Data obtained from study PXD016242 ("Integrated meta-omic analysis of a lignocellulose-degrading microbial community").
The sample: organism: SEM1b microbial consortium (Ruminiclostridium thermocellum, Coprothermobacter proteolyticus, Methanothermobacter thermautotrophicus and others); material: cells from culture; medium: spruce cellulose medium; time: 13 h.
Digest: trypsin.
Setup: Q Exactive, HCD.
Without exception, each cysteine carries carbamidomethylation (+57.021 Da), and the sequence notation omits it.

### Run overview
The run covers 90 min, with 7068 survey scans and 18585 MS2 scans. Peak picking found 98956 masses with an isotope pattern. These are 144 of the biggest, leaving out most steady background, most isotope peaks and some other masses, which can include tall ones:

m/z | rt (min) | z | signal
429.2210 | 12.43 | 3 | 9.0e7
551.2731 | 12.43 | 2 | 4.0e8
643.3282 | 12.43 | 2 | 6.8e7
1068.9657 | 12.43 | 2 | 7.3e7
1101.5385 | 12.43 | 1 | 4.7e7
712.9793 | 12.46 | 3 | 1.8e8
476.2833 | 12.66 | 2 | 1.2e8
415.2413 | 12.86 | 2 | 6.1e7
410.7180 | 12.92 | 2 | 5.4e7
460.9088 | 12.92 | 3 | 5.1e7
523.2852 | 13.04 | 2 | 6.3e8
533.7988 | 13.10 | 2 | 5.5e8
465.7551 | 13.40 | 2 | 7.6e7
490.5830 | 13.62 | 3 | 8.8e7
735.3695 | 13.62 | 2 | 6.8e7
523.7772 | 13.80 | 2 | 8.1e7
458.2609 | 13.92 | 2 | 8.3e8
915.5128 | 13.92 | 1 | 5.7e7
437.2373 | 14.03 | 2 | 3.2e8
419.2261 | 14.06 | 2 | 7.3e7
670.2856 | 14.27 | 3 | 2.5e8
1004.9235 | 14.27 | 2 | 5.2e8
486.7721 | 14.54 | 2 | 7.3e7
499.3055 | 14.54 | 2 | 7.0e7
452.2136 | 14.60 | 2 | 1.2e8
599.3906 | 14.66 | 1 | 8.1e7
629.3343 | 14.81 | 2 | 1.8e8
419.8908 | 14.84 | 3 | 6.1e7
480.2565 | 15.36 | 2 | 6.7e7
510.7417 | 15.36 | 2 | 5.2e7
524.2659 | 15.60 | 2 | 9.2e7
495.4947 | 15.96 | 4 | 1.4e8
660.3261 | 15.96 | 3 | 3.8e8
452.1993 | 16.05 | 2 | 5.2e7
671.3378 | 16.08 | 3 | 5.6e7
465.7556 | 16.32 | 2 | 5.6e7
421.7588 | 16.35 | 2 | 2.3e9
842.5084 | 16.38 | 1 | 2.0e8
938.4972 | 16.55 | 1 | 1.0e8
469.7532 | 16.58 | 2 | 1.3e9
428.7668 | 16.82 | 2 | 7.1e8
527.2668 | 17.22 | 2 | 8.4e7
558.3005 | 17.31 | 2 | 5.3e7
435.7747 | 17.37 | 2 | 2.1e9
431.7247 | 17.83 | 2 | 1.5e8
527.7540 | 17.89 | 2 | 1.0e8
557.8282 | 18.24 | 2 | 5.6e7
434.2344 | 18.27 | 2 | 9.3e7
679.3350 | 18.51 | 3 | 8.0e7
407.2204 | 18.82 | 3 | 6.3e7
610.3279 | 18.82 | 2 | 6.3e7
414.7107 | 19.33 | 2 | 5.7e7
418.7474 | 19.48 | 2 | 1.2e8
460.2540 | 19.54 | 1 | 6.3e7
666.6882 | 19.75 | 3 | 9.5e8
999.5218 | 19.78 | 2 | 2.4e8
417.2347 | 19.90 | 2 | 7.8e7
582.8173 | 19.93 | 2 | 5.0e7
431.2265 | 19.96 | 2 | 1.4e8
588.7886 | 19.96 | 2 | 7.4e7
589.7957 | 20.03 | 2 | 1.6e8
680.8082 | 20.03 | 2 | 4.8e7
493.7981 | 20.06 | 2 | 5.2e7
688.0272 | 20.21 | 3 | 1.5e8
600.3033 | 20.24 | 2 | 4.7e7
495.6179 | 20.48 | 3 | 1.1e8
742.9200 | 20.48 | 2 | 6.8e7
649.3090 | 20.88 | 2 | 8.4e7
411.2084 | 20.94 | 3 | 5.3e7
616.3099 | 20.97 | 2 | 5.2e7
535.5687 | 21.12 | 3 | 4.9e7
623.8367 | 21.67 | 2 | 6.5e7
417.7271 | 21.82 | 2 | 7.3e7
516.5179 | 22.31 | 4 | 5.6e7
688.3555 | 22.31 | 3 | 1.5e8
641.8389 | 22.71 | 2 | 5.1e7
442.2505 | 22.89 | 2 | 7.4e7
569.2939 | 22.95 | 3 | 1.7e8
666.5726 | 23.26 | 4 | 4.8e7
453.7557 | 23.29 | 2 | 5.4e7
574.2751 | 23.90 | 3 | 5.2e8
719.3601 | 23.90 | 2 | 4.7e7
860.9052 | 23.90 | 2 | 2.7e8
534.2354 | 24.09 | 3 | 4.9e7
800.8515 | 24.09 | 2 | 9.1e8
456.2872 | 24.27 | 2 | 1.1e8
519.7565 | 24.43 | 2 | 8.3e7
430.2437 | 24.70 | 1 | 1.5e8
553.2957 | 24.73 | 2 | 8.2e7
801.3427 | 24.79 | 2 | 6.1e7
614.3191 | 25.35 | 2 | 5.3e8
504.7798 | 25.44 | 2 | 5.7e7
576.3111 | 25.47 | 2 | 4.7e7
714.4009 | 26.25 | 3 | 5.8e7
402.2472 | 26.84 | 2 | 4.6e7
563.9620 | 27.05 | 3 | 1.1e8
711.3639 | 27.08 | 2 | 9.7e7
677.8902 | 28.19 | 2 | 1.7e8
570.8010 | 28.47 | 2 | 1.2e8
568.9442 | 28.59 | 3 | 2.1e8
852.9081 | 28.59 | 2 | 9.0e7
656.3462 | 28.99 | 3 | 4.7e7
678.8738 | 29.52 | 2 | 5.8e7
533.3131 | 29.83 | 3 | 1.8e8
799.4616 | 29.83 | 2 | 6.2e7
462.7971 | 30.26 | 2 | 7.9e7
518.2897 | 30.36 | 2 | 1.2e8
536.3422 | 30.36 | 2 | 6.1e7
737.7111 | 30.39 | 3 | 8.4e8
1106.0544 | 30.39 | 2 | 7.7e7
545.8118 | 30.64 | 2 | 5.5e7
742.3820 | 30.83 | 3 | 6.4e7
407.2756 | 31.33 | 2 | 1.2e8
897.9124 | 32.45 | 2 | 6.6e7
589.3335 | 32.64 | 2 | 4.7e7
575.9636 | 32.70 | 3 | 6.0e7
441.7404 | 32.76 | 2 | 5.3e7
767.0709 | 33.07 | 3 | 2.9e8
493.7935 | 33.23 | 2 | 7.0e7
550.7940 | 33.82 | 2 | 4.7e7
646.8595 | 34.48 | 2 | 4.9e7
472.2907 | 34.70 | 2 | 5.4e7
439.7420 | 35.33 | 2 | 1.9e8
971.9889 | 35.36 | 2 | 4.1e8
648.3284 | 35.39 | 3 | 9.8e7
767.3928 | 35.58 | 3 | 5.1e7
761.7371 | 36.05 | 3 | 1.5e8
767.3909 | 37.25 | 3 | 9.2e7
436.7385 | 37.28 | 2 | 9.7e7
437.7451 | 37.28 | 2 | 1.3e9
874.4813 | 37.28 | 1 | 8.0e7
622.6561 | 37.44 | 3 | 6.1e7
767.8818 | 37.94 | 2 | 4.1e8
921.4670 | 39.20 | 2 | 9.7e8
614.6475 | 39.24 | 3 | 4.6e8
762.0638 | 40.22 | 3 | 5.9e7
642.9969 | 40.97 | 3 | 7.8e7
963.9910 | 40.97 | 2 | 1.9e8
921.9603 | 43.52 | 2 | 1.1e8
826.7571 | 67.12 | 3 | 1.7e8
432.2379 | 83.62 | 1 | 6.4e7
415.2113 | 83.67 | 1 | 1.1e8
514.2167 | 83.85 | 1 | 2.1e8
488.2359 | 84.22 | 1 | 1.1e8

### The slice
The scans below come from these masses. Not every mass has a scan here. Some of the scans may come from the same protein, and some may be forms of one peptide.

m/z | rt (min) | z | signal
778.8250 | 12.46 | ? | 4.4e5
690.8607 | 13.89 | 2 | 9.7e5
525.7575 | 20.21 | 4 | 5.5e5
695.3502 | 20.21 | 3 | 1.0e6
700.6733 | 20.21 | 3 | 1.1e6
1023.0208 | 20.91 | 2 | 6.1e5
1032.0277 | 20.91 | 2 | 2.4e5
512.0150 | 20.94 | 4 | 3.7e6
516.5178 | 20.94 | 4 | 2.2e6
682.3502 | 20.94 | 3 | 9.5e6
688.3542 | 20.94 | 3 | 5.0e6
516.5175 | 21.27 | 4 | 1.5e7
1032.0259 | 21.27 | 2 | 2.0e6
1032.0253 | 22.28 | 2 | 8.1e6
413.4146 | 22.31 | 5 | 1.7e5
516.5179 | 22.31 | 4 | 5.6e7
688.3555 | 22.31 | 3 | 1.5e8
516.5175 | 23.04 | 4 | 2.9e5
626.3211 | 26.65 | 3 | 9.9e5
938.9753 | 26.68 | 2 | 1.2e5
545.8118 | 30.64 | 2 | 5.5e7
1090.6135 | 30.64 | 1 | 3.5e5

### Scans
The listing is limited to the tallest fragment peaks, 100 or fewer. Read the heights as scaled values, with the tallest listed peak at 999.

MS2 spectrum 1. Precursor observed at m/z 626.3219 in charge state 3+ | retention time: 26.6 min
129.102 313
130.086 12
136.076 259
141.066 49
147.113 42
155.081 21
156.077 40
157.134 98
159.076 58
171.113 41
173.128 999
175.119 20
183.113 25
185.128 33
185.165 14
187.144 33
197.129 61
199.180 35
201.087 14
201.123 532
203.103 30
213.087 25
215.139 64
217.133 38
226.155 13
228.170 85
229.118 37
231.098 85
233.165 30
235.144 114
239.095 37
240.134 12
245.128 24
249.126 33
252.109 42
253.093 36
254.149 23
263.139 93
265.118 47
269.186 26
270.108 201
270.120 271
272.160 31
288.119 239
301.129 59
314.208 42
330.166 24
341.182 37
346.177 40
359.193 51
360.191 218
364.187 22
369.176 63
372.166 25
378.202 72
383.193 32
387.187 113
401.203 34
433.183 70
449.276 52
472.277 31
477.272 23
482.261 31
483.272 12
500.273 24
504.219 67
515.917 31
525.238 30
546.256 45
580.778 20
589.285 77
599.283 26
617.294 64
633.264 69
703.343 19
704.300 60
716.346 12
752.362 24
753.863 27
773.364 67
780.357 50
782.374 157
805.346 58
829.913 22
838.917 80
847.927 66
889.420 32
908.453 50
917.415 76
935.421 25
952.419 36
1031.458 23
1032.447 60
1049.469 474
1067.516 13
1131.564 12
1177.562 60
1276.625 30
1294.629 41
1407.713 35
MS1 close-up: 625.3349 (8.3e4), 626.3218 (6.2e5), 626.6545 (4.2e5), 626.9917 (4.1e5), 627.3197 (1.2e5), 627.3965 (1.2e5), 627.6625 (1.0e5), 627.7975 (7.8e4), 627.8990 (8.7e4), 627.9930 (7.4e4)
Likeliest peptide: SLIGTEVKPFTAEAYHN
How sure: 99%
Competing matches: none in contention
Source protein: Alkyl hydroperoxide reductase C (Cthe_1965, A3DGV4, Acetivibrio thermocellus)
What each peak is: a(2) (173.128); b(2) (201.123); y(9) (1049.469); y(2) (270.120); Imm-Y (136.076); GTE internal (288.119); GTE-H2O internal (270.108); y(14)²⁺ (782.374); GTEV internal (387.187); VK internal (228.170); TE internal (231.098); y(15)²⁺ (838.917); y(10)²⁺ (589.285); y(3) (433.183); y(5) (633.264); y(4) (504.219); y(14)-H2O²⁺ (773.364); PFTAEA internal (617.294); y(6) (704.300); y(10) (1177.562); y(9)-NH3 (1032.447); YH internal (301.129); y(7) (805.346); GT internal (159.076); GT-H2O internal (141.066); PFTAE internal (546.256); y(2)-H2O (252.109); b(3) (314.208); IG internal (171.113); PFT internal (346.177); PF-CO internal (217.133); EV internal (229.118); y(8) (952.419); y(2)-NH3 (253.093); IGTE internal (401.203); IGT internal (272.160); b(5) (472.277); TE-CO internal (203.103); y(9)²⁺ (525.238); y(11) (1276.625); y(13)²⁺ (753.863); AYH internal (372.166); b(2)-H2O (183.113); TE-H2O internal (213.087); TEV internal (330.166); PF internal (245.128); IGT-H2O internal (254.149); y(9)-H2O (1031.458); y(15)-H2O²⁺ (829.913); y(10)-NH3²⁺ (580.778); y(12)²⁺ (703.343); AE internal (201.087); KP internal (226.155)

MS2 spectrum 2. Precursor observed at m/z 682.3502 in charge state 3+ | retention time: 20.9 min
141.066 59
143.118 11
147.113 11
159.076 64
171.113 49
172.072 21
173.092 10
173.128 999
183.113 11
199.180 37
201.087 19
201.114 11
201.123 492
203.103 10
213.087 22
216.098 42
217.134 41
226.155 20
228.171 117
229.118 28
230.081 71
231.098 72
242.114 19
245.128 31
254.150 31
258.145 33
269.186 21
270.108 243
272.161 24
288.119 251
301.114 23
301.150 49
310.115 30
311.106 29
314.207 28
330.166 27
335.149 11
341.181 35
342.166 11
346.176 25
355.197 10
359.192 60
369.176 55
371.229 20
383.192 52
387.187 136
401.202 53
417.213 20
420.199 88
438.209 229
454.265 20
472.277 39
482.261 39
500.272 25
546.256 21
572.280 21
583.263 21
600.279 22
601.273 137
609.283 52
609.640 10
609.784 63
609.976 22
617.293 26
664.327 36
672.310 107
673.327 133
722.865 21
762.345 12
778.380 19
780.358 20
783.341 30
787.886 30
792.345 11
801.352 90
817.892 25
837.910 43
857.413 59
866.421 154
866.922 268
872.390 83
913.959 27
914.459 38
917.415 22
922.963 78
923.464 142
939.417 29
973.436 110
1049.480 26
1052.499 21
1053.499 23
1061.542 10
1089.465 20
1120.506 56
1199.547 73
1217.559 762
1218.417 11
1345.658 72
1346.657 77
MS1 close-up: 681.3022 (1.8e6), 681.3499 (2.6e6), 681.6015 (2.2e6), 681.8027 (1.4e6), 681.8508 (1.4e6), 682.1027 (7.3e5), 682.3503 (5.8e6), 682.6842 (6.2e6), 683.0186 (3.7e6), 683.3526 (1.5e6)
Against scan 1, the neutral mass is about 168.08 Da heavier. Shared peaks include that scan's b(2), b(3) and b(5). Moved by the same mass: that scan's y(2) to 438.209 (y(4) here), y(3) to 601.273 (y(5) here), y(4) to 672.310 (y(6) here), y(5) to 801.352 (y(7) here), y(6) to 872.390 (y(8) here).
Likeliest peptide: SLIGTEVKPFTAEAYHN[Ammonia-loss]GK
How sure: 75%
Competing matches: none in contention
Source protein: Alkyl hydroperoxide reductase C (Cthe_1965, A3DGV4, Acetivibrio thermocellus), if the peptide is right
What each peak is: a(2) (173.128); y(11) (1217.559); b(2) (201.123); y(16)²⁺ M+1 (866.922); GTE internal (288.119); GTE-H2O internal (270.108); y(4) (438.209); y(16)²⁺ (866.421); y(17)²⁺ M+1 (923.464); y(5) (601.273); GTEV internal (387.187); y(12)²⁺ (673.327); VK internal (228.171); y(9) (973.436); y(6) (672.310); y(7) (801.352); y(4)-H2O (420.199); y(8) (872.390); y(17)²⁺ (922.963); y(12) M+1 (1346.657); y(11)-H2O (1199.547); TE internal (231.098); y(12) (1345.658); GT internal (159.076); y(11)²⁺ M+1 (609.784); y(16)-H2O²⁺ (857.413); GT-H2O internal (141.066); y(10) (1120.506); IGTE internal (401.202); y(11)²⁺ (609.283); y(3) (301.150); IG internal (171.113); y(15)²⁺ (837.910); PF-CO internal (217.134); b(5) (472.277); y(17)-H2O²⁺ M+1 (914.459); y(12)-H2O²⁺ (664.327); IGT-H2O internal (254.150); PF internal (245.128); y(7)-H2O (783.341); b(3) (314.207); EV internal (229.118); TEV internal (330.166); y(17)-H2O²⁺ (913.959); PFTAEA internal (617.293); PFT internal (346.176); IGT internal (272.161); TE-H2O internal (213.087); y(11)-H2O²⁺ (600.279); y(13)²⁺ (722.865); PFTAE internal (546.256); KP internal (226.155); PFTA internal (417.213); b(5)-H2O (454.265); b(4) (371.229); AE internal (201.087); y(14)-H2O²⁺ (778.380); IG-CO internal (143.118); y(1) (147.113); b(2)-H2O (183.113); TA internal (173.092); TE-CO internal (203.103)

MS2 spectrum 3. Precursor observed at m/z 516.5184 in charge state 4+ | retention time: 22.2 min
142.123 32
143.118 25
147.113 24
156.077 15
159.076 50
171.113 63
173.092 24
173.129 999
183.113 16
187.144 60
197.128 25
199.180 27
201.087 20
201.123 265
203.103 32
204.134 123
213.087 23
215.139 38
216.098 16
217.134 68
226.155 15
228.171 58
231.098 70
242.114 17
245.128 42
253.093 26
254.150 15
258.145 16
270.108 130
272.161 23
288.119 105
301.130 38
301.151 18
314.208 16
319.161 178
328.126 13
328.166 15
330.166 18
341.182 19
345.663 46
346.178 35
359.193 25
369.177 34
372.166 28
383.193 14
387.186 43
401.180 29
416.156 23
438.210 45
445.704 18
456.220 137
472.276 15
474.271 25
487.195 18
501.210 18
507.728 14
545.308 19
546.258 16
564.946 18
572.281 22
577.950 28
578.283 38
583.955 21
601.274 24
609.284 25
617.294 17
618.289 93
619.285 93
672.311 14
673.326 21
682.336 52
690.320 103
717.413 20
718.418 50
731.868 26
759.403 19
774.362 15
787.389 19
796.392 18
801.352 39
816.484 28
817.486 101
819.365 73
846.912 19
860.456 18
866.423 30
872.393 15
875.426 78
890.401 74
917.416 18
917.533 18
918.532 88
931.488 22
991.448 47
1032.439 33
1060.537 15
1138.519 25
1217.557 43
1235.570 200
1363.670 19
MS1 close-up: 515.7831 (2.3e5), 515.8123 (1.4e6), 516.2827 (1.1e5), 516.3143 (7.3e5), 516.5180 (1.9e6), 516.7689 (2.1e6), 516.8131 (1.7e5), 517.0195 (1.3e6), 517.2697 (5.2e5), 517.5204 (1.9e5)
Against scan 1, this peptide measures about 186.10 Da heavier. Recurring here: that scan's b(2), b(3) and b(5). Moved by the same mass: that scan's y(2) to 456.220 (y(4) here), y(3) to 619.285 (y(5) here), y(4) to 690.320 (y(6) here), y(5) to 819.365 (y(7) here), y(6) to 890.401 (y(8) here).
Likeliest peptide: SLIGTEVKPFTAEAYHN[Deamidated]GK
How sure: 99%
Competing matches: none in contention
Source protein: Alkyl hydroperoxide reductase C (Cthe_1965, A3DGV4, Acetivibrio thermocellus)
What each peak is: a(2) (173.129); b(2) (201.123); y(11) (1235.570); y(3) (319.161); y(4) (456.220); GTE-H2O internal (270.108); y(2) (204.134); GTE internal (288.119); y(6) (690.320); y(11)²⁺ (618.289); y(5) (619.285); y(16)²⁺ (875.426); y(8) (890.401); y(7) (819.365); TE internal (231.098); PF-CO internal (217.134); IG internal (171.113); VK internal (228.171); y(12)²⁺ (682.336); GT internal (159.076); y(9) (991.448); y(6)²⁺ (345.663); y(4)-H2O (438.210); GTEV internal (387.186); y(11)-H2O (1217.557); PF internal (245.128); y(7)-H2O (801.352); YH internal (301.130); PFT internal (346.178); TE-CO internal (203.103); y(16)-H2O²⁺ (866.423); y(7)-H2O²⁺ (401.180); AYH internal (372.166); HN[Deamidated] internal (253.093); y(13)²⁺ (731.868); y(11)-H2O²⁺ (609.284); y(10) (1138.519); IG-CO internal (143.118); KPFT internal (474.271); y(1) (147.113); TA internal (173.092); IGT internal (272.161); YHN[Deamidated] internal (416.156); TE-H2O internal (213.087); y(12)-H2O²⁺ (673.326); y(16)³⁺ (583.955); AE internal (201.087); y(14)-H2O²⁺ (787.389); y(12) (1363.670); y(15)²⁺ (846.912); EAYH internal (501.210); y(3)-H2O (301.151); y(15)³⁺ (564.946); AYHN[Deamidated] internal (487.195); TEV internal (330.166); y(8)²⁺ (445.704); y(14)²⁺ (796.392); PFTAEA internal (617.294); b(3) (314.208); PFTAE internal (546.258); b(2)-H2O (183.113); KP internal (226.155); IGT-H2O internal (254.150); y(8)-H2O (872.393); b(5) (472.276); PFT-H2O internal (328.166)

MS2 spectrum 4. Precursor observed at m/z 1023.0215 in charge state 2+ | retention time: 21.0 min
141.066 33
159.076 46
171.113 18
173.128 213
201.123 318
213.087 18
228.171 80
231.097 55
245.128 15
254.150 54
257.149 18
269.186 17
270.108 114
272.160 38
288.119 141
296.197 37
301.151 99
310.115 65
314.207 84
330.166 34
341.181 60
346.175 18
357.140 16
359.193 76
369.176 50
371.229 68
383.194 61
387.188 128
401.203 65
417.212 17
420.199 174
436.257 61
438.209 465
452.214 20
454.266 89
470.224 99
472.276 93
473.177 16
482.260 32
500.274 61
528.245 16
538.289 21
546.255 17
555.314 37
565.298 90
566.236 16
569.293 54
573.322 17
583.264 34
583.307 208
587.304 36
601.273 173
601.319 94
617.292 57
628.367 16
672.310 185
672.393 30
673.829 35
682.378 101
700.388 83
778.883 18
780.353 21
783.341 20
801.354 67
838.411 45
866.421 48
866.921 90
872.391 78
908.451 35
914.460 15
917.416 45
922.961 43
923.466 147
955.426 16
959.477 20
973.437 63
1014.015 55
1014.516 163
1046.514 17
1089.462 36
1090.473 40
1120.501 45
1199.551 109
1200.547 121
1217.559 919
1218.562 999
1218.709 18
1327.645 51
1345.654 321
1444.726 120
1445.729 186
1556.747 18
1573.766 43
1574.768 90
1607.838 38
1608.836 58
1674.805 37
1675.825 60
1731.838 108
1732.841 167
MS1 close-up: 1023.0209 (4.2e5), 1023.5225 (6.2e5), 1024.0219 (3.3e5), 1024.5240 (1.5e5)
Against scan 3, this peptide measures about 18.02 Da lighter. Recurring here: that scan's b(2), b(3) and b(5). Shifted by that mass: scan 3's y(3) to 301.151, y(4) to 438.209, y(5) to 601.273, y(6) to 672.310, y(7) to 801.354.
Likeliest peptide: SLIGTEVKPFTAEAYHN[Ammonia-loss]GK
How sure: 75%
Competing matches: none in contention
Source protein: Alkyl hydroperoxide reductase C (Cthe_1965, A3DGV4, Acetivibrio thermocellus), if the peptide is right
What each peak is: y(11) M+1 (1218.562); y(11) (1217.559); y(4) (438.209); y(12) (1345.654); b(2) (201.123); a(2) (173.128); b(6)-H2O (583.307); y(13) M+1 (1445.729); y(6) (672.310); y(4)-H2O (420.199); y(5) (601.273); y(16) M+1 (1732.841); precursor-NH3²⁺ (1014.516); GTE internal (288.119); GTEV internal (387.188); y(11)-H2O M+1 (1200.547); y(13) (1444.726); GTE-H2O internal (270.108); y(11)-H2O (1199.551); y(16) (1731.838); b(7)-H2O (682.378); y(3) (301.151); b(6) (601.319); b(5) (472.276); y(16)²⁺ M+1 (866.921); b(5)-H2O (454.266); b(3) (314.207); b(7) (700.388); VK internal (228.171); y(8) (872.391); b(4) (371.229); y(7) (801.354); IGTE internal (401.203); y(9) (973.437); b(15) M+1 (1608.836); PFTAEA internal (617.292); precursor-H2O²⁺ (1014.015); TE internal (231.097); IGT-H2O internal (254.150); y(12)-H2O (1327.645); y(16)²⁺ (866.421); GT internal (159.076); y(10) (1120.501); y(17)²⁺ (922.961); y(14) (1573.766); b(15) (1607.838); IGT internal (272.160); b(3)-H2O (296.197); y(15) (1674.805); TEV internal (330.166); GT-H2O internal (141.066); a(7) (672.393); y(7)-H2O (783.341); TE-H2O internal (213.087); y(14)-NH3 (1556.747); PFT internal (346.175); IG internal (171.113); a(6) (573.322); PFTAE internal (546.255); PFTA internal (417.212); y(9)-H2O (955.426); PF internal (245.128)

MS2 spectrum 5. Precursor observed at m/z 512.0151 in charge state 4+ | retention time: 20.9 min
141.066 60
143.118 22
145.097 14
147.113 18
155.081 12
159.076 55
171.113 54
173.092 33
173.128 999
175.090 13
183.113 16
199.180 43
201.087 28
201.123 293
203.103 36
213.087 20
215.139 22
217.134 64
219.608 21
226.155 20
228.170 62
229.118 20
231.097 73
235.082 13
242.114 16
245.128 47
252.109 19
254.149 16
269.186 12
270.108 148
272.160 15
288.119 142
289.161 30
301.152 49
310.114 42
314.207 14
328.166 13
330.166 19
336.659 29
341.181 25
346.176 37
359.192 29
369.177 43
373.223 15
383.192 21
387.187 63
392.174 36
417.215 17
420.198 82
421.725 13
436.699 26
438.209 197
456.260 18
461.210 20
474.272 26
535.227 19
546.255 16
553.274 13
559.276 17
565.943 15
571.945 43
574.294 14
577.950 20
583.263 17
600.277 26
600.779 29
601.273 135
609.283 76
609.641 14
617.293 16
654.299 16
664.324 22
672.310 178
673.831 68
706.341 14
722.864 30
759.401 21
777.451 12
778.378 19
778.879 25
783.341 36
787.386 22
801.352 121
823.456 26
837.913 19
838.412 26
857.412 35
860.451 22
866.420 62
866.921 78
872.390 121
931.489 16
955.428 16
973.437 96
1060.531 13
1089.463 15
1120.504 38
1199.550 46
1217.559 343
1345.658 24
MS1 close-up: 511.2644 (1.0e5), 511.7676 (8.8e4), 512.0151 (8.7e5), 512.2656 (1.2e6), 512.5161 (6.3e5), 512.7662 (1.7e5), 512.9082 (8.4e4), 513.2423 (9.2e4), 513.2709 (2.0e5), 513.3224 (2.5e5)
Against scan 3, this peptide measures about 18.01 Da lighter. Recurring here: scan 3's b(2), b(3) and y(1). Moved by the same mass, divided by the ion's charge: scan 3's y(3) to 301.152, y(4) to 438.209, y(5) to 601.273, y(6) to 672.310, y(6)²⁺ to 336.659.
Likeliest peptide: SLIGTEVKPFTAEAYHN[Ammonia-loss]GK
How sure: 75%
Competing matches: none in contention
Source protein: Alkyl hydroperoxide reductase C (Cthe_1965, A3DGV4, Acetivibrio thermocellus), if the peptide is right
What each peak is: a(2) (173.128); y(11) (1217.559); b(2) (201.123); y(4) (438.209); y(6) (672.310); GTE-H2O internal (270.108); GTE internal (288.119); y(5) (601.273); y(8) (872.390); y(7) (801.352); y(9) (973.437); y(4)-H2O (420.198); y(16)²⁺ M+1 (866.921); y(11)²⁺ (609.283); TE internal (231.097); PF-CO internal (217.134); GTEV internal (387.187); y(16)²⁺ (866.420); VK internal (228.170); GT-H2O internal (141.066); GT internal (159.076); IG internal (171.113); y(3) (301.152); PF internal (245.128); y(11)-H2O (1199.550); y(10) (1120.504); PFT internal (346.176); y(7)-H2O (783.341); TE-CO internal (203.103); y(7)-H2O²⁺ (392.174); y(16)-H2O²⁺ (857.412); TA internal (173.092); y(13)²⁺ (722.864); y(11)-H2O²⁺ M+1 (600.779); y(6)²⁺ (336.659); AE internal (201.087); KPFT internal (474.272); y(11)-H2O²⁺ (600.277); y(8)²⁺ (436.699); y(15)²⁺ M+1 (838.412); y(14)-NH3²⁺ (778.879); y(12) (1345.658); IG-CO internal (143.118); y(12)-H2O²⁺ (664.324); y(14)²⁺ (787.386); y(4)²⁺ (219.608); EV internal (229.118); TE-H2O internal (213.087); KP internal (226.155); y(16)³⁺ (577.950); TEV internal (330.166); y(14)-H2O²⁺ (778.378); y(15)²⁺ (837.913); y(1) (147.113); PFTA internal (417.215); b(2)-H2O (183.113); y(9)-H2O (955.428); PFTAEA internal (617.293); IGT-H2O internal (254.149); PFTAE internal (546.255); IGT internal (272.160); KPF internal (373.223); b(3) (314.207); TA-CO internal (145.097); PFT-H2O internal (328.166); HN[Ammonia-loss] internal (235.082); TA-H2O internal (155.081)

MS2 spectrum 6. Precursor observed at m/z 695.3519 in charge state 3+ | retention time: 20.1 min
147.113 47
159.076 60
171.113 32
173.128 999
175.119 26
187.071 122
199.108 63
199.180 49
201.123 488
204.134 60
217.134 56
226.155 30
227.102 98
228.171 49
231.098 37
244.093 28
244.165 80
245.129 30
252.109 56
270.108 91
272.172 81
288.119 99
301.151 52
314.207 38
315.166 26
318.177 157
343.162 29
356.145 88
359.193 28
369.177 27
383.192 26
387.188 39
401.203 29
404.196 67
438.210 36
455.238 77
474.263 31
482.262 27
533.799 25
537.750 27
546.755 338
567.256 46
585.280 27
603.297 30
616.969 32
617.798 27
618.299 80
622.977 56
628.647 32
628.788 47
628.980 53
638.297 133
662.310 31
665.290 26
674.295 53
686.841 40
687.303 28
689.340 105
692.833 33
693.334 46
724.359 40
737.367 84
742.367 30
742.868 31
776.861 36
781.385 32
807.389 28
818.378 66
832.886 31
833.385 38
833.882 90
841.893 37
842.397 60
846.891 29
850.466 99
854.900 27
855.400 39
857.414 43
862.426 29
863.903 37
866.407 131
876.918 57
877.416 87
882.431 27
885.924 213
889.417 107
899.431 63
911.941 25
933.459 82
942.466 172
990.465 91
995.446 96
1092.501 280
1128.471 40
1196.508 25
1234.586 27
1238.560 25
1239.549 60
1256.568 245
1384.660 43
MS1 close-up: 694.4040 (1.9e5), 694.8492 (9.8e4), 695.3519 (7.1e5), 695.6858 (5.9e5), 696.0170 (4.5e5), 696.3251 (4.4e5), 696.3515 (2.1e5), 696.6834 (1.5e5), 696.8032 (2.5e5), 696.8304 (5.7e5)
Likeliest peptide: not identified

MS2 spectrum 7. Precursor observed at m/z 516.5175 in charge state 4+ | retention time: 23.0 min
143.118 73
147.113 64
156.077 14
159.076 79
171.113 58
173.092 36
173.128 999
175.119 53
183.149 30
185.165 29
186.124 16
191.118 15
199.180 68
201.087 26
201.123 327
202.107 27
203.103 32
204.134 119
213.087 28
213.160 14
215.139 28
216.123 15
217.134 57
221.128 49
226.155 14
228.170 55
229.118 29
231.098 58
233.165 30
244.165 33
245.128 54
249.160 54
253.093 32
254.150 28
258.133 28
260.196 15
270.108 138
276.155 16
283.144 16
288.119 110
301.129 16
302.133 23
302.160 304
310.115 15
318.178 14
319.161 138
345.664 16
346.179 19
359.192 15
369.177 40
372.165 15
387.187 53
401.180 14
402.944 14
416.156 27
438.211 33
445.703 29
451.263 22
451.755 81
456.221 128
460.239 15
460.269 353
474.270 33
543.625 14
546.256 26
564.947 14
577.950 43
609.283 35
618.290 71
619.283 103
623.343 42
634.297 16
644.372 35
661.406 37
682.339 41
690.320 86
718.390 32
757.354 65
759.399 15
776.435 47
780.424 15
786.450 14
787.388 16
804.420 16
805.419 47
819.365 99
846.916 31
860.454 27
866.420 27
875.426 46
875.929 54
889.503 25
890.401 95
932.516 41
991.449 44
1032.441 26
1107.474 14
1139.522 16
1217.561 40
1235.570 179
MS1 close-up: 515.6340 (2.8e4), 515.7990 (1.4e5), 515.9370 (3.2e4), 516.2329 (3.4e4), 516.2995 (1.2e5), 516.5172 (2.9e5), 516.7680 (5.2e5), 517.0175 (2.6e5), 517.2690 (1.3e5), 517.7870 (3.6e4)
The same precursor as scan 3. The peaks in common include that scan's y(8)²⁺, y(9), y(11), y(11)²⁺, y(12)²⁺, y(15)²⁺, y(15)³⁺ and y(16)²⁺.
Likeliest peptide: SLIGTEVKPFTAEAYHN[Deamidated]GK
How sure: 99%
Competing matches: none in contention
Source protein: Alkyl hydroperoxide reductase C (Cthe_1965, A3DGV4, Acetivibrio thermocellus)
What each peak is: a(2) (173.128); b(2) (201.123); y(11) (1235.570); GTE-H2O internal (270.108); y(3) (319.161); y(4) (456.221); y(2) (204.134); GTE internal (288.119); y(5) (619.283); y(7) (819.365); y(8) (890.401); y(6) (690.320); GT internal (159.076); IG-CO internal (143.118); y(11)²⁺ (618.290); y(1) (147.113); TE internal (231.098); IG internal (171.113); PF-CO internal (217.134); VK internal (228.170); PF internal (245.128); y(16)²⁺ M+1 (875.929); GTEV internal (387.187); y(16)²⁺ (875.426); y(9) (991.449); y(12)²⁺ (682.339); y(11)-H2O (1217.561); TA internal (173.092); y(11)-H2O²⁺ (609.283); y(4)-H2O (438.211); KPFT internal (474.270); TE-CO internal (203.103); HN[Deamidated] internal (253.093); y(15)²⁺ (846.916); EV internal (229.118); y(8)²⁺ (445.703); TE-H2O internal (213.087); YHN[Deamidated] internal (416.156); y(16)-H2O²⁺ (866.420); PFTAE internal (546.256); AE internal (201.087); y(3)-NH3 (302.133); PFT internal (346.179); y(14)-H2O²⁺ (787.388); y(6)²⁺ (345.664); b(15)²⁺ (804.420); y(2)-H2O (186.124); YH internal (301.129); AYH internal (372.165); HN[Deamidated]G internal (310.115); y(15)³⁺ (564.947); KP internal (226.155); y(7)-H2O²⁺ (401.180)

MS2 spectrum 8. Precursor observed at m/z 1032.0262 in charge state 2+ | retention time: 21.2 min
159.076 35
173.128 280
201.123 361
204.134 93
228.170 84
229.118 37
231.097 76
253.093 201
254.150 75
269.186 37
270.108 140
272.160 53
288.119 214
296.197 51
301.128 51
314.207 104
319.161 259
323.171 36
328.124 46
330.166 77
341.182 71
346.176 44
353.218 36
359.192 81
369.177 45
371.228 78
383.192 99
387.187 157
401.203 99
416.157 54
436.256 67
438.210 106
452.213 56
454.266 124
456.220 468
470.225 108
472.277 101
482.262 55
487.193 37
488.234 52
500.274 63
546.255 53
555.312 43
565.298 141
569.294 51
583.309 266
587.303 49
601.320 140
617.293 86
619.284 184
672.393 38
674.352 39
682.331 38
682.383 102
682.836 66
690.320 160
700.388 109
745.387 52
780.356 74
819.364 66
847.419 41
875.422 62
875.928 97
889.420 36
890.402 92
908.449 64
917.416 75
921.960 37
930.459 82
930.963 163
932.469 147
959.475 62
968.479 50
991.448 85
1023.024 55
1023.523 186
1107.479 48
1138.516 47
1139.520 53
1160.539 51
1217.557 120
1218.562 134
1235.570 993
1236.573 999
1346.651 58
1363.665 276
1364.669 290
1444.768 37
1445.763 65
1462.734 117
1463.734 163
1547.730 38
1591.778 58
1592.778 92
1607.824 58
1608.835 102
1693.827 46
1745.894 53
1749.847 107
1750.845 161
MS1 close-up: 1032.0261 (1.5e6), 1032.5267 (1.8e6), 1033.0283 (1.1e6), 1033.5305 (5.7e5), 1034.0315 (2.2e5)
The same neutral mass as scan 7, in a different charge state, but 2 min earlier. Recurring here: scan 7's y(5), y(6), y(7), y(8), y(9), y(11), y(12)²⁺ and y(16)²⁺.
Likeliest peptide: SLIGTEVKPFTAEAYHN[Deamidated]GK
How sure: 99%
Competing matches: none in contention
Source protein: Alkyl hydroperoxide reductase C (Cthe_1965, A3DGV4, Acetivibrio thermocellus)
What each peak is: y(11) M+1 (1236.573); y(11) (1235.570); y(4) (456.220); b(2) (201.123); y(12) M+1 (1364.669); a(2) (173.128); y(12) (1363.665); b(6)-H2O (583.309); y(3) (319.161); GTE internal (288.119); HN[Deamidated] internal (253.093); y(5) (619.284); b(17)²⁺ M+1 (930.963); y(13) M+1 (1463.734); y(16) M+1 (1750.845); y(6) (690.320); GTEV internal (387.187); GTE-H2O internal (270.108); b(6) (601.320); y(11)-H2O M+1 (1218.562); b(5)-H2O (454.266); y(11)-H2O (1217.557); y(13) (1462.734); b(7) (700.388); y(16) (1749.847); y(4)-H2O (438.210); b(3) (314.207); b(15) M+1 (1608.835); b(7)-H2O (682.383); b(5) (472.277); IGTE internal (401.203); y(16)²⁺ M+1 (875.928); y(2) (204.134); y(8) (890.402); y(14) M+1 (1592.778); PFTAEA internal (617.293); y(9) (991.448); VK internal (228.170); b(17)²⁺ (930.459); b(4) (371.228); TEV internal (330.166); TE internal (231.097); IGT-H2O internal (254.150); y(7) (819.364); b(14) M+1 (1445.763); y(16)²⁺ (875.422); b(15) (1607.824); y(14) (1591.778); precursor-H2O²⁺ (1023.024); YHN[Deamidated] internal (416.157); PFTAE internal (546.255); y(10) M+1 (1139.520); IGT internal (272.160); b(3)-H2O (296.197); YH internal (301.128); y(10) (1138.516); PFT internal (346.176); a(7) (672.393); y(12)²⁺ (682.331); AYHN[Deamidated] internal (487.193); b(14) (1444.768); EV internal (229.118); b(4)-H2O (353.218); GT internal (159.076)

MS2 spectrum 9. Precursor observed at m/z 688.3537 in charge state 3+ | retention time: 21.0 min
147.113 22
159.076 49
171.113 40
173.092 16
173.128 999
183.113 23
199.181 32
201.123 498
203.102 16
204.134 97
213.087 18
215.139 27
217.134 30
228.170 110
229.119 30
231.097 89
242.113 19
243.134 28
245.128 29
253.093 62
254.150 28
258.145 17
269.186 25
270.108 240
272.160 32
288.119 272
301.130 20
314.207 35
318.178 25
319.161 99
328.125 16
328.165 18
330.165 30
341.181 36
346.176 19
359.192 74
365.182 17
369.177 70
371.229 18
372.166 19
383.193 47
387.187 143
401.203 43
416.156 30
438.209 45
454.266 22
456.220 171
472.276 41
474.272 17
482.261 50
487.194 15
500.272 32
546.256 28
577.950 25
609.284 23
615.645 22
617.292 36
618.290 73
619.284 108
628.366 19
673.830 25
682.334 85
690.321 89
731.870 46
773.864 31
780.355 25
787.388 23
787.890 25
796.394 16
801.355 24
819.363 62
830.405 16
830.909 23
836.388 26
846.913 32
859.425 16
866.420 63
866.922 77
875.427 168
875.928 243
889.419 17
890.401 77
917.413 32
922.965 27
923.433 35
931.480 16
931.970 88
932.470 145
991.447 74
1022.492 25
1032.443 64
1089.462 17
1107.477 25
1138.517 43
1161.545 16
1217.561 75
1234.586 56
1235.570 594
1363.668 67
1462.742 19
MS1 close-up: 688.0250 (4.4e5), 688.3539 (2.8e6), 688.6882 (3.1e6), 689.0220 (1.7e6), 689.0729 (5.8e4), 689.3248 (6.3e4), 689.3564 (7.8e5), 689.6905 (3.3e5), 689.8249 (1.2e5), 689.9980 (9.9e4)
Same neutral mass as scan 8, at another charge and at about the same time. The peaks in common include scan 8's y(8), y(9), y(10), y(11), y(12), y(12)²⁺, y(13) and y(16)²⁺.
Likeliest peptide: SLIGTEVKPFTAEAYHN[Deamidated]GK
How sure: 98%
Competing matches: none in contention
Source protein: Alkyl hydroperoxide reductase C (Cthe_1965, A3DGV4, Acetivibrio thermocellus)
What each peak is: a(2) (173.128); y(11) (1235.570); b(2) (201.123); GTE internal (288.119); y(16)²⁺ M+1 (875.928); GTE-H2O internal (270.108); y(4) (456.220); y(16)²⁺ (875.427); y(17)²⁺ M+1 (932.470); GTEV internal (387.187); VK internal (228.170); y(5) (619.284); y(3) (319.161); y(2) (204.134); TE internal (231.097); y(6) (690.321); y(17)²⁺ (931.970); y(12)²⁺ (682.334); y(16)-H2O²⁺ M+1 (866.922); y(8) (890.401); y(11)-H2O (1217.561); y(9) (991.447); y(11)²⁺ (618.290); y(12) (1363.668); y(16)-H2O²⁺ (866.420); HN[Deamidated] internal (253.093); y(7) (819.363); GT internal (159.076); y(13)²⁺ (731.870); y(4)-H2O (438.209); y(10) (1138.517); IGTE internal (401.203); b(5) (472.276); IG internal (171.113); PFTAEA internal (617.292); b(3) (314.207); IGT internal (272.160); y(15)²⁺ (846.913); YHN[Deamidated] internal (416.156); PF-CO internal (217.134); EV internal (229.119); TEV internal (330.165); PF internal (245.128); IGT-H2O internal (254.150); PFTAE internal (546.256); y(17)-H2O²⁺ (922.965); y(14)-H2O²⁺ M+1 (787.890); y(7)-H2O (801.355); y(11)-H2O²⁺ (609.284); b(2)-H2O (183.113); y(14)-H2O²⁺ (787.388); b(5)-H2O (454.266); y(1) (147.113); YH internal (301.130); PFT internal (346.176); y(13) (1462.742); AYH internal (372.166); b(4) (371.229); TE-H2O internal (213.087); PFT-H2O internal (328.165); KPFT internal (474.272); TE-CO internal (203.102); y(14)²⁺ (796.394); TA internal (173.092); AYHN[Deamidated] internal (487.194)

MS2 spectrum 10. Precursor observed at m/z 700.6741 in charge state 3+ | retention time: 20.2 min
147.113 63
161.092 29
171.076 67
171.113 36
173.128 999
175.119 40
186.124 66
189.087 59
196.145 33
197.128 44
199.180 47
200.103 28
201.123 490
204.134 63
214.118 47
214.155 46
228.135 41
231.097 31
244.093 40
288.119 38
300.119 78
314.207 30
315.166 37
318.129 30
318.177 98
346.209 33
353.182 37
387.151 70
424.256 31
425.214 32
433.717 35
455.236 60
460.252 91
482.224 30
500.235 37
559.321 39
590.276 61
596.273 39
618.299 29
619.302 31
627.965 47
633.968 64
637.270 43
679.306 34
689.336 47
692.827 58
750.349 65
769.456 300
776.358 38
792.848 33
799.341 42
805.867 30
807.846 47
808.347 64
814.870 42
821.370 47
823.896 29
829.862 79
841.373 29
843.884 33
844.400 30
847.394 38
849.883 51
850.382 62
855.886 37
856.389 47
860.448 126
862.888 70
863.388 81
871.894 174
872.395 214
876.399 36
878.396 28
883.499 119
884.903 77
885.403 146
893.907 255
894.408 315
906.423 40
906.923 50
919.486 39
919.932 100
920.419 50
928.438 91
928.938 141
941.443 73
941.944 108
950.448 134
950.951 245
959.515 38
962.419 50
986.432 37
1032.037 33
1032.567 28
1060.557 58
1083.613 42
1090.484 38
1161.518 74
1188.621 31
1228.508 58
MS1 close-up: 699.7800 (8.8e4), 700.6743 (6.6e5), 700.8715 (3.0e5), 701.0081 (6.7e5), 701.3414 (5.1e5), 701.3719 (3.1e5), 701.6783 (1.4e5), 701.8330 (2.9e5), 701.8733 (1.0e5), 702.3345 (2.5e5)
Against scan 3, this peptide measures about 36.96 Da heavier. Recurring here: scan 3's b(2), b(3), y(1) and y(2). Shifted by that mass, divided by the ion's charge: scan 3's y(13)²⁺ to 750.349, y(14)²⁺ to 814.870, y(16)²⁺ to 893.907, y(16)³⁺ to 596.273.
Likeliest peptide: SLIGTEVKPFTAEAYHNGK, carrying a calcium ion in place of two protons (+37.947 Da) at an undetermined site
How sure: 90%
Competing matches: none in contention
Source protein: Alkyl hydroperoxide reductase C (Cthe_1965, A3DGV4, Acetivibrio thermocellus)
What each peak is: a(2) (173.128); b(2) (201.123); y(16)²⁺ M+1 (894.408); y(16)²⁺ (893.907); y(17)²⁺ M+1 (950.951); y(16)-H2O²⁺ M+1 (885.403); y(17)²⁺ (950.448); y(17)-H2O²⁺ M+1 (941.944); y(3) (318.177); y(16)-H2O²⁺ (884.903); y(17)-H2O²⁺ (941.443); y(2)-H2O (186.124); y(13)²⁺ (750.349); y(17)³⁺ (633.968); y(2) (204.134); y(1) (147.113); y(4) (455.236); y(6) (689.336); y(15)-H2O²⁺ (856.389); y(14)²⁺ (814.870); y(16)³⁺ (596.273); GTE internal (288.119); b(3) (314.207); y(14)-H2O²⁺ (805.867); y(5) (618.299)

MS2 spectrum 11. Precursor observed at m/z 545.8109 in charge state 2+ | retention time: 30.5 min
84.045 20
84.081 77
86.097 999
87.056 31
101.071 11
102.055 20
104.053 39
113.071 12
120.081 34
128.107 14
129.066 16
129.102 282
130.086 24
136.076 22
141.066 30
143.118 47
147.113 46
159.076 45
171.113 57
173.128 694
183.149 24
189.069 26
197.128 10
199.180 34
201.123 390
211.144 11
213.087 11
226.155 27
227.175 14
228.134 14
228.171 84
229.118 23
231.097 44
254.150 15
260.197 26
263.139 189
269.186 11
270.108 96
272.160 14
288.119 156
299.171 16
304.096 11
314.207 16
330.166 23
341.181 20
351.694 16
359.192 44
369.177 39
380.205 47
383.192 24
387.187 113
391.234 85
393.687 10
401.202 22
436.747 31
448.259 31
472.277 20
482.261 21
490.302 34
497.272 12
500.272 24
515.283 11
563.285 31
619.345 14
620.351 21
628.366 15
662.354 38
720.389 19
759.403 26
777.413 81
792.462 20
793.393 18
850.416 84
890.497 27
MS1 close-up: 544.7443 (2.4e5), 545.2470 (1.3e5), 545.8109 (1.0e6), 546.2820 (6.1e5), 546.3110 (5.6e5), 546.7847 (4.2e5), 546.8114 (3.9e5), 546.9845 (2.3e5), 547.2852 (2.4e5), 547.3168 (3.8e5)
Relative to scan 1, this peptide measures about 786.34 Da lighter. Shared peaks include scan 1's b(2), b(3) and b(5). Moved by the same mass: scan 1's y(9) to 263.139 (y(2) here), y(10) to 391.234 (y(3) here).
Likeliest peptide: SLIGTEVKPF
How sure: 99%
Competing matches: none in contention
Source protein: Alkyl hydroperoxide reductase C (Cthe_1965, A3DGV4, Acetivibrio thermocellus)
What each peak is: Imm-L/I (86.097); a(2) (173.128); b(2) (201.123); y(2) (263.139); GTE internal (288.119); GTEV internal (387.187); GTE-H2O internal (270.108); y(3) (391.234); VK internal (228.171); y(7) (777.413); Imm-K-NH3 (84.081); IG internal (171.113); IG-CO internal (143.118); y(7)-H2O²⁺ (380.205); GT internal (159.076); TE internal (231.097); LI-CO internal (199.180); Imm-F (120.081); y(4) (490.302); y(8)-H2O²⁺ (436.747); GT-H2O internal (141.066); y(8) (890.497); KP internal (226.155); y(7)-H2O (759.403); TEV internal (330.166); EV internal (229.118); IGTE internal (401.202); Imm-E (102.055); Imm-E-H2O (84.045); b(5) (472.277); y(6) (720.389); b(3) (314.207); y(6)-H2O²⁺ (351.694); IGT-H2O internal (254.150); LI internal (227.175); IGT internal (272.160); y(5) (619.345); TE-H2O internal (213.087)

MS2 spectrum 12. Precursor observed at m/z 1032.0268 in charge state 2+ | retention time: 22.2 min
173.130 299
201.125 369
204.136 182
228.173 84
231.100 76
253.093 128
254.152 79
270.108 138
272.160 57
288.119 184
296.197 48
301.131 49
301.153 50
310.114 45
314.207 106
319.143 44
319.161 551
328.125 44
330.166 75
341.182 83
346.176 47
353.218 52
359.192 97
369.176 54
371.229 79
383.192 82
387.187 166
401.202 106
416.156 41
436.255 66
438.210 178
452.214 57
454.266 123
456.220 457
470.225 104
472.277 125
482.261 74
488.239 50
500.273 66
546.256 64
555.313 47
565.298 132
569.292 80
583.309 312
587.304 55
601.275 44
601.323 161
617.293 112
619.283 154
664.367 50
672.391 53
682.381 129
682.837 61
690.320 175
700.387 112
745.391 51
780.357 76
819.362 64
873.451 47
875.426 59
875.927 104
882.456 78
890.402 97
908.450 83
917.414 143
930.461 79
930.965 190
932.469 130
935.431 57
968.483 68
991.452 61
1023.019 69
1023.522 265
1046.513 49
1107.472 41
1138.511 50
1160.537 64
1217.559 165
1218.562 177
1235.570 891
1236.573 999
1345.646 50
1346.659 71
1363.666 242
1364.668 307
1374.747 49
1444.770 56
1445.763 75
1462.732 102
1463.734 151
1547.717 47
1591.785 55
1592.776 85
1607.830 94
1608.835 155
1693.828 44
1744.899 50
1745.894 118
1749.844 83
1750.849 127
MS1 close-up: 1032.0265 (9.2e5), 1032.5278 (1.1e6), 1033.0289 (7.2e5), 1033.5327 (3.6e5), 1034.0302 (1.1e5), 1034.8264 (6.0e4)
The same neutral mass as scan 9, in a different charge state. The peaks in common include that scan's y(7), y(8), y(9), y(10), y(11), y(12), y(13) and y(16)²⁺.
Likeliest peptide: SLIGTEVKPFTAEAYHN[Deamidated]GK
How sure: 99%
Competing matches: none in contention
Source protein: Alkyl hydroperoxide reductase C (Cthe_1965, A3DGV4, Acetivibrio thermocellus)
What each peak is: y(11) M+1 (1236.573); y(11) (1235.570); y(3) (319.161); y(4) (456.220); b(2) (201.125); b(6)-H2O (583.309); y(12) M+1 (1364.668); a(2) (173.130); precursor-NH3²⁺ (1023.522); y(12) (1363.666); GTE internal (288.119); y(2) (204.136); y(4)-H2O (438.210); y(11)-H2O M+1 (1218.562); y(6) (690.320); GTEV internal (387.187); y(11)-H2O (1217.559); b(6) (601.323); b(15) M+1 (1608.835); y(5) (619.283); y(13) M+1 (1463.734); GTE-H2O internal (270.108); b(7)-H2O (682.381); HN[Deamidated] internal (253.093); y(16) M+1 (1750.849); b(5) (472.277); b(5)-H2O (454.266); PFTAEA internal (617.293); b(7) (700.387); b(3) (314.207); IGTE internal (401.202); y(16)²⁺ M+1 (875.927); y(13) (1462.732); y(8) (890.402); b(15) (1607.830); y(14) M+1 (1592.776); VK internal (228.173); y(16) (1749.844); b(4) (371.229); b(17)²⁺ (930.461); IGT-H2O internal (254.152); TE internal (231.100); b(14) M+1 (1445.763); TEV internal (330.166); y(12)-H2O M+1 (1346.659); precursor-H2O²⁺ (1023.019); PFTAE internal (546.256); y(7) (819.362); y(9) (991.452); y(16)²⁺ (875.426); IGT internal (272.160); b(14) (1444.770); y(14) (1591.785); a(7) (672.391); b(4)-H2O (353.218); y(12)-H2O (1345.646); b(16) (1744.899); y(10) (1138.511); y(3)-H2O (301.153); YH internal (301.131); b(3)-H2O (296.197); PFT internal (346.176); HN[Deamidated]G internal (310.114); YHN[Deamidated] internal (416.156)

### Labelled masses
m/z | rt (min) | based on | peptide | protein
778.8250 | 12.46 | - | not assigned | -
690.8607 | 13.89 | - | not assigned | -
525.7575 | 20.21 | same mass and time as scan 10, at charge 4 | SLIGTEVKPFTAEAYHNGK, carrying a calcium ion in place of two protons (+37.947 Da) at an undetermined site | Alkyl hydroperoxide reductase C (A3DGV4)
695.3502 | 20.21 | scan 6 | not assigned | -
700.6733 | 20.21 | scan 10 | SLIGTEVKPFTAEAYHNGK with a calcium ion in place of two protons (+37.947 Da) (unlocalised) | Alkyl hydroperoxide reductase C (A3DGV4)
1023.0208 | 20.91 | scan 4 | SLIGTEVKPFTAEAYHN[Ammonia-loss]GK (uncertain) | Alkyl hydroperoxide reductase C (A3DGV4), if the peptide is right
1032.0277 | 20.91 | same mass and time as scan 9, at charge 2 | SLIGTEVKPFTAEAYHN[Deamidated]GK | Alkyl hydroperoxide reductase C (A3DGV4)
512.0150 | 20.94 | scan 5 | SLIGTEVKPFTAEAYHN[Ammonia-loss]GK (uncertain) | Alkyl hydroperoxide reductase C (A3DGV4), if the peptide is right
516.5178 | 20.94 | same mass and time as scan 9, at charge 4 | SLIGTEVKPFTAEAYHN[Deamidated]GK | Alkyl hydroperoxide reductase C (A3DGV4)
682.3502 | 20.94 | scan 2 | SLIGTEVKPFTAEAYHN[Ammonia-loss]GK (uncertain) | Alkyl hydroperoxide reductase C (A3DGV4), if the peptide is right
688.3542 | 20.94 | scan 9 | SLIGTEVKPFTAEAYHN[Deamidated]GK | Alkyl hydroperoxide reductase C (A3DGV4)
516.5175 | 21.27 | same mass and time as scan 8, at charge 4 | SLIGTEVKPFTAEAYHN[Deamidated]GK | Alkyl hydroperoxide reductase C (A3DGV4)
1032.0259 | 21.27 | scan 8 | SLIGTEVKPFTAEAYHN[Deamidated]GK | Alkyl hydroperoxide reductase C (A3DGV4)
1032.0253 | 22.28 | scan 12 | SLIGTEVKPFTAEAYHN[Deamidated]GK | Alkyl hydroperoxide reductase C (A3DGV4)
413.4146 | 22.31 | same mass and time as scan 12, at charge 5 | SLIGTEVKPFTAEAYHN[Deamidated]GK | Alkyl hydroperoxide reductase C (A3DGV4)
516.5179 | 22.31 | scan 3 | SLIGTEVKPFTAEAYHN[Deamidated]GK | Alkyl hydroperoxide reductase C (A3DGV4)
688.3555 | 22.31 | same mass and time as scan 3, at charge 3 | SLIGTEVKPFTAEAYHN[Deamidated]GK | Alkyl hydroperoxide reductase C (A3DGV4)
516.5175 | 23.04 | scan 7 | SLIGTEVKPFTAEAYHN[Deamidated]GK | Alkyl hydroperoxide reductase C (A3DGV4)
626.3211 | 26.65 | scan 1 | SLIGTEVKPFTAEAYHN | Alkyl hydroperoxide reductase C (A3DGV4)
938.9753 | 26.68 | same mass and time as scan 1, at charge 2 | SLIGTEVKPFTAEAYHN | Alkyl hydroperoxide reductase C (A3DGV4)
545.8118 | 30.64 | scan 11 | SLIGTEVKPF | Alkyl hydroperoxide reductase C (A3DGV4)
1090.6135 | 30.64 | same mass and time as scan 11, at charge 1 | SLIGTEVKPF | Alkyl hydroperoxide reductase C (A3DGV4)

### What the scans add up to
- Scans 1, 3, 7, 8, 9, 10, 11 and 12: 3 peptides of Alkyl hydroperoxide reductase C (Cthe_1965, A3DGV4, Acetivibrio thermocellus). These scans cover residues 2-20 of its 187 residues. Scans 2, 4 and 5 may belong here too.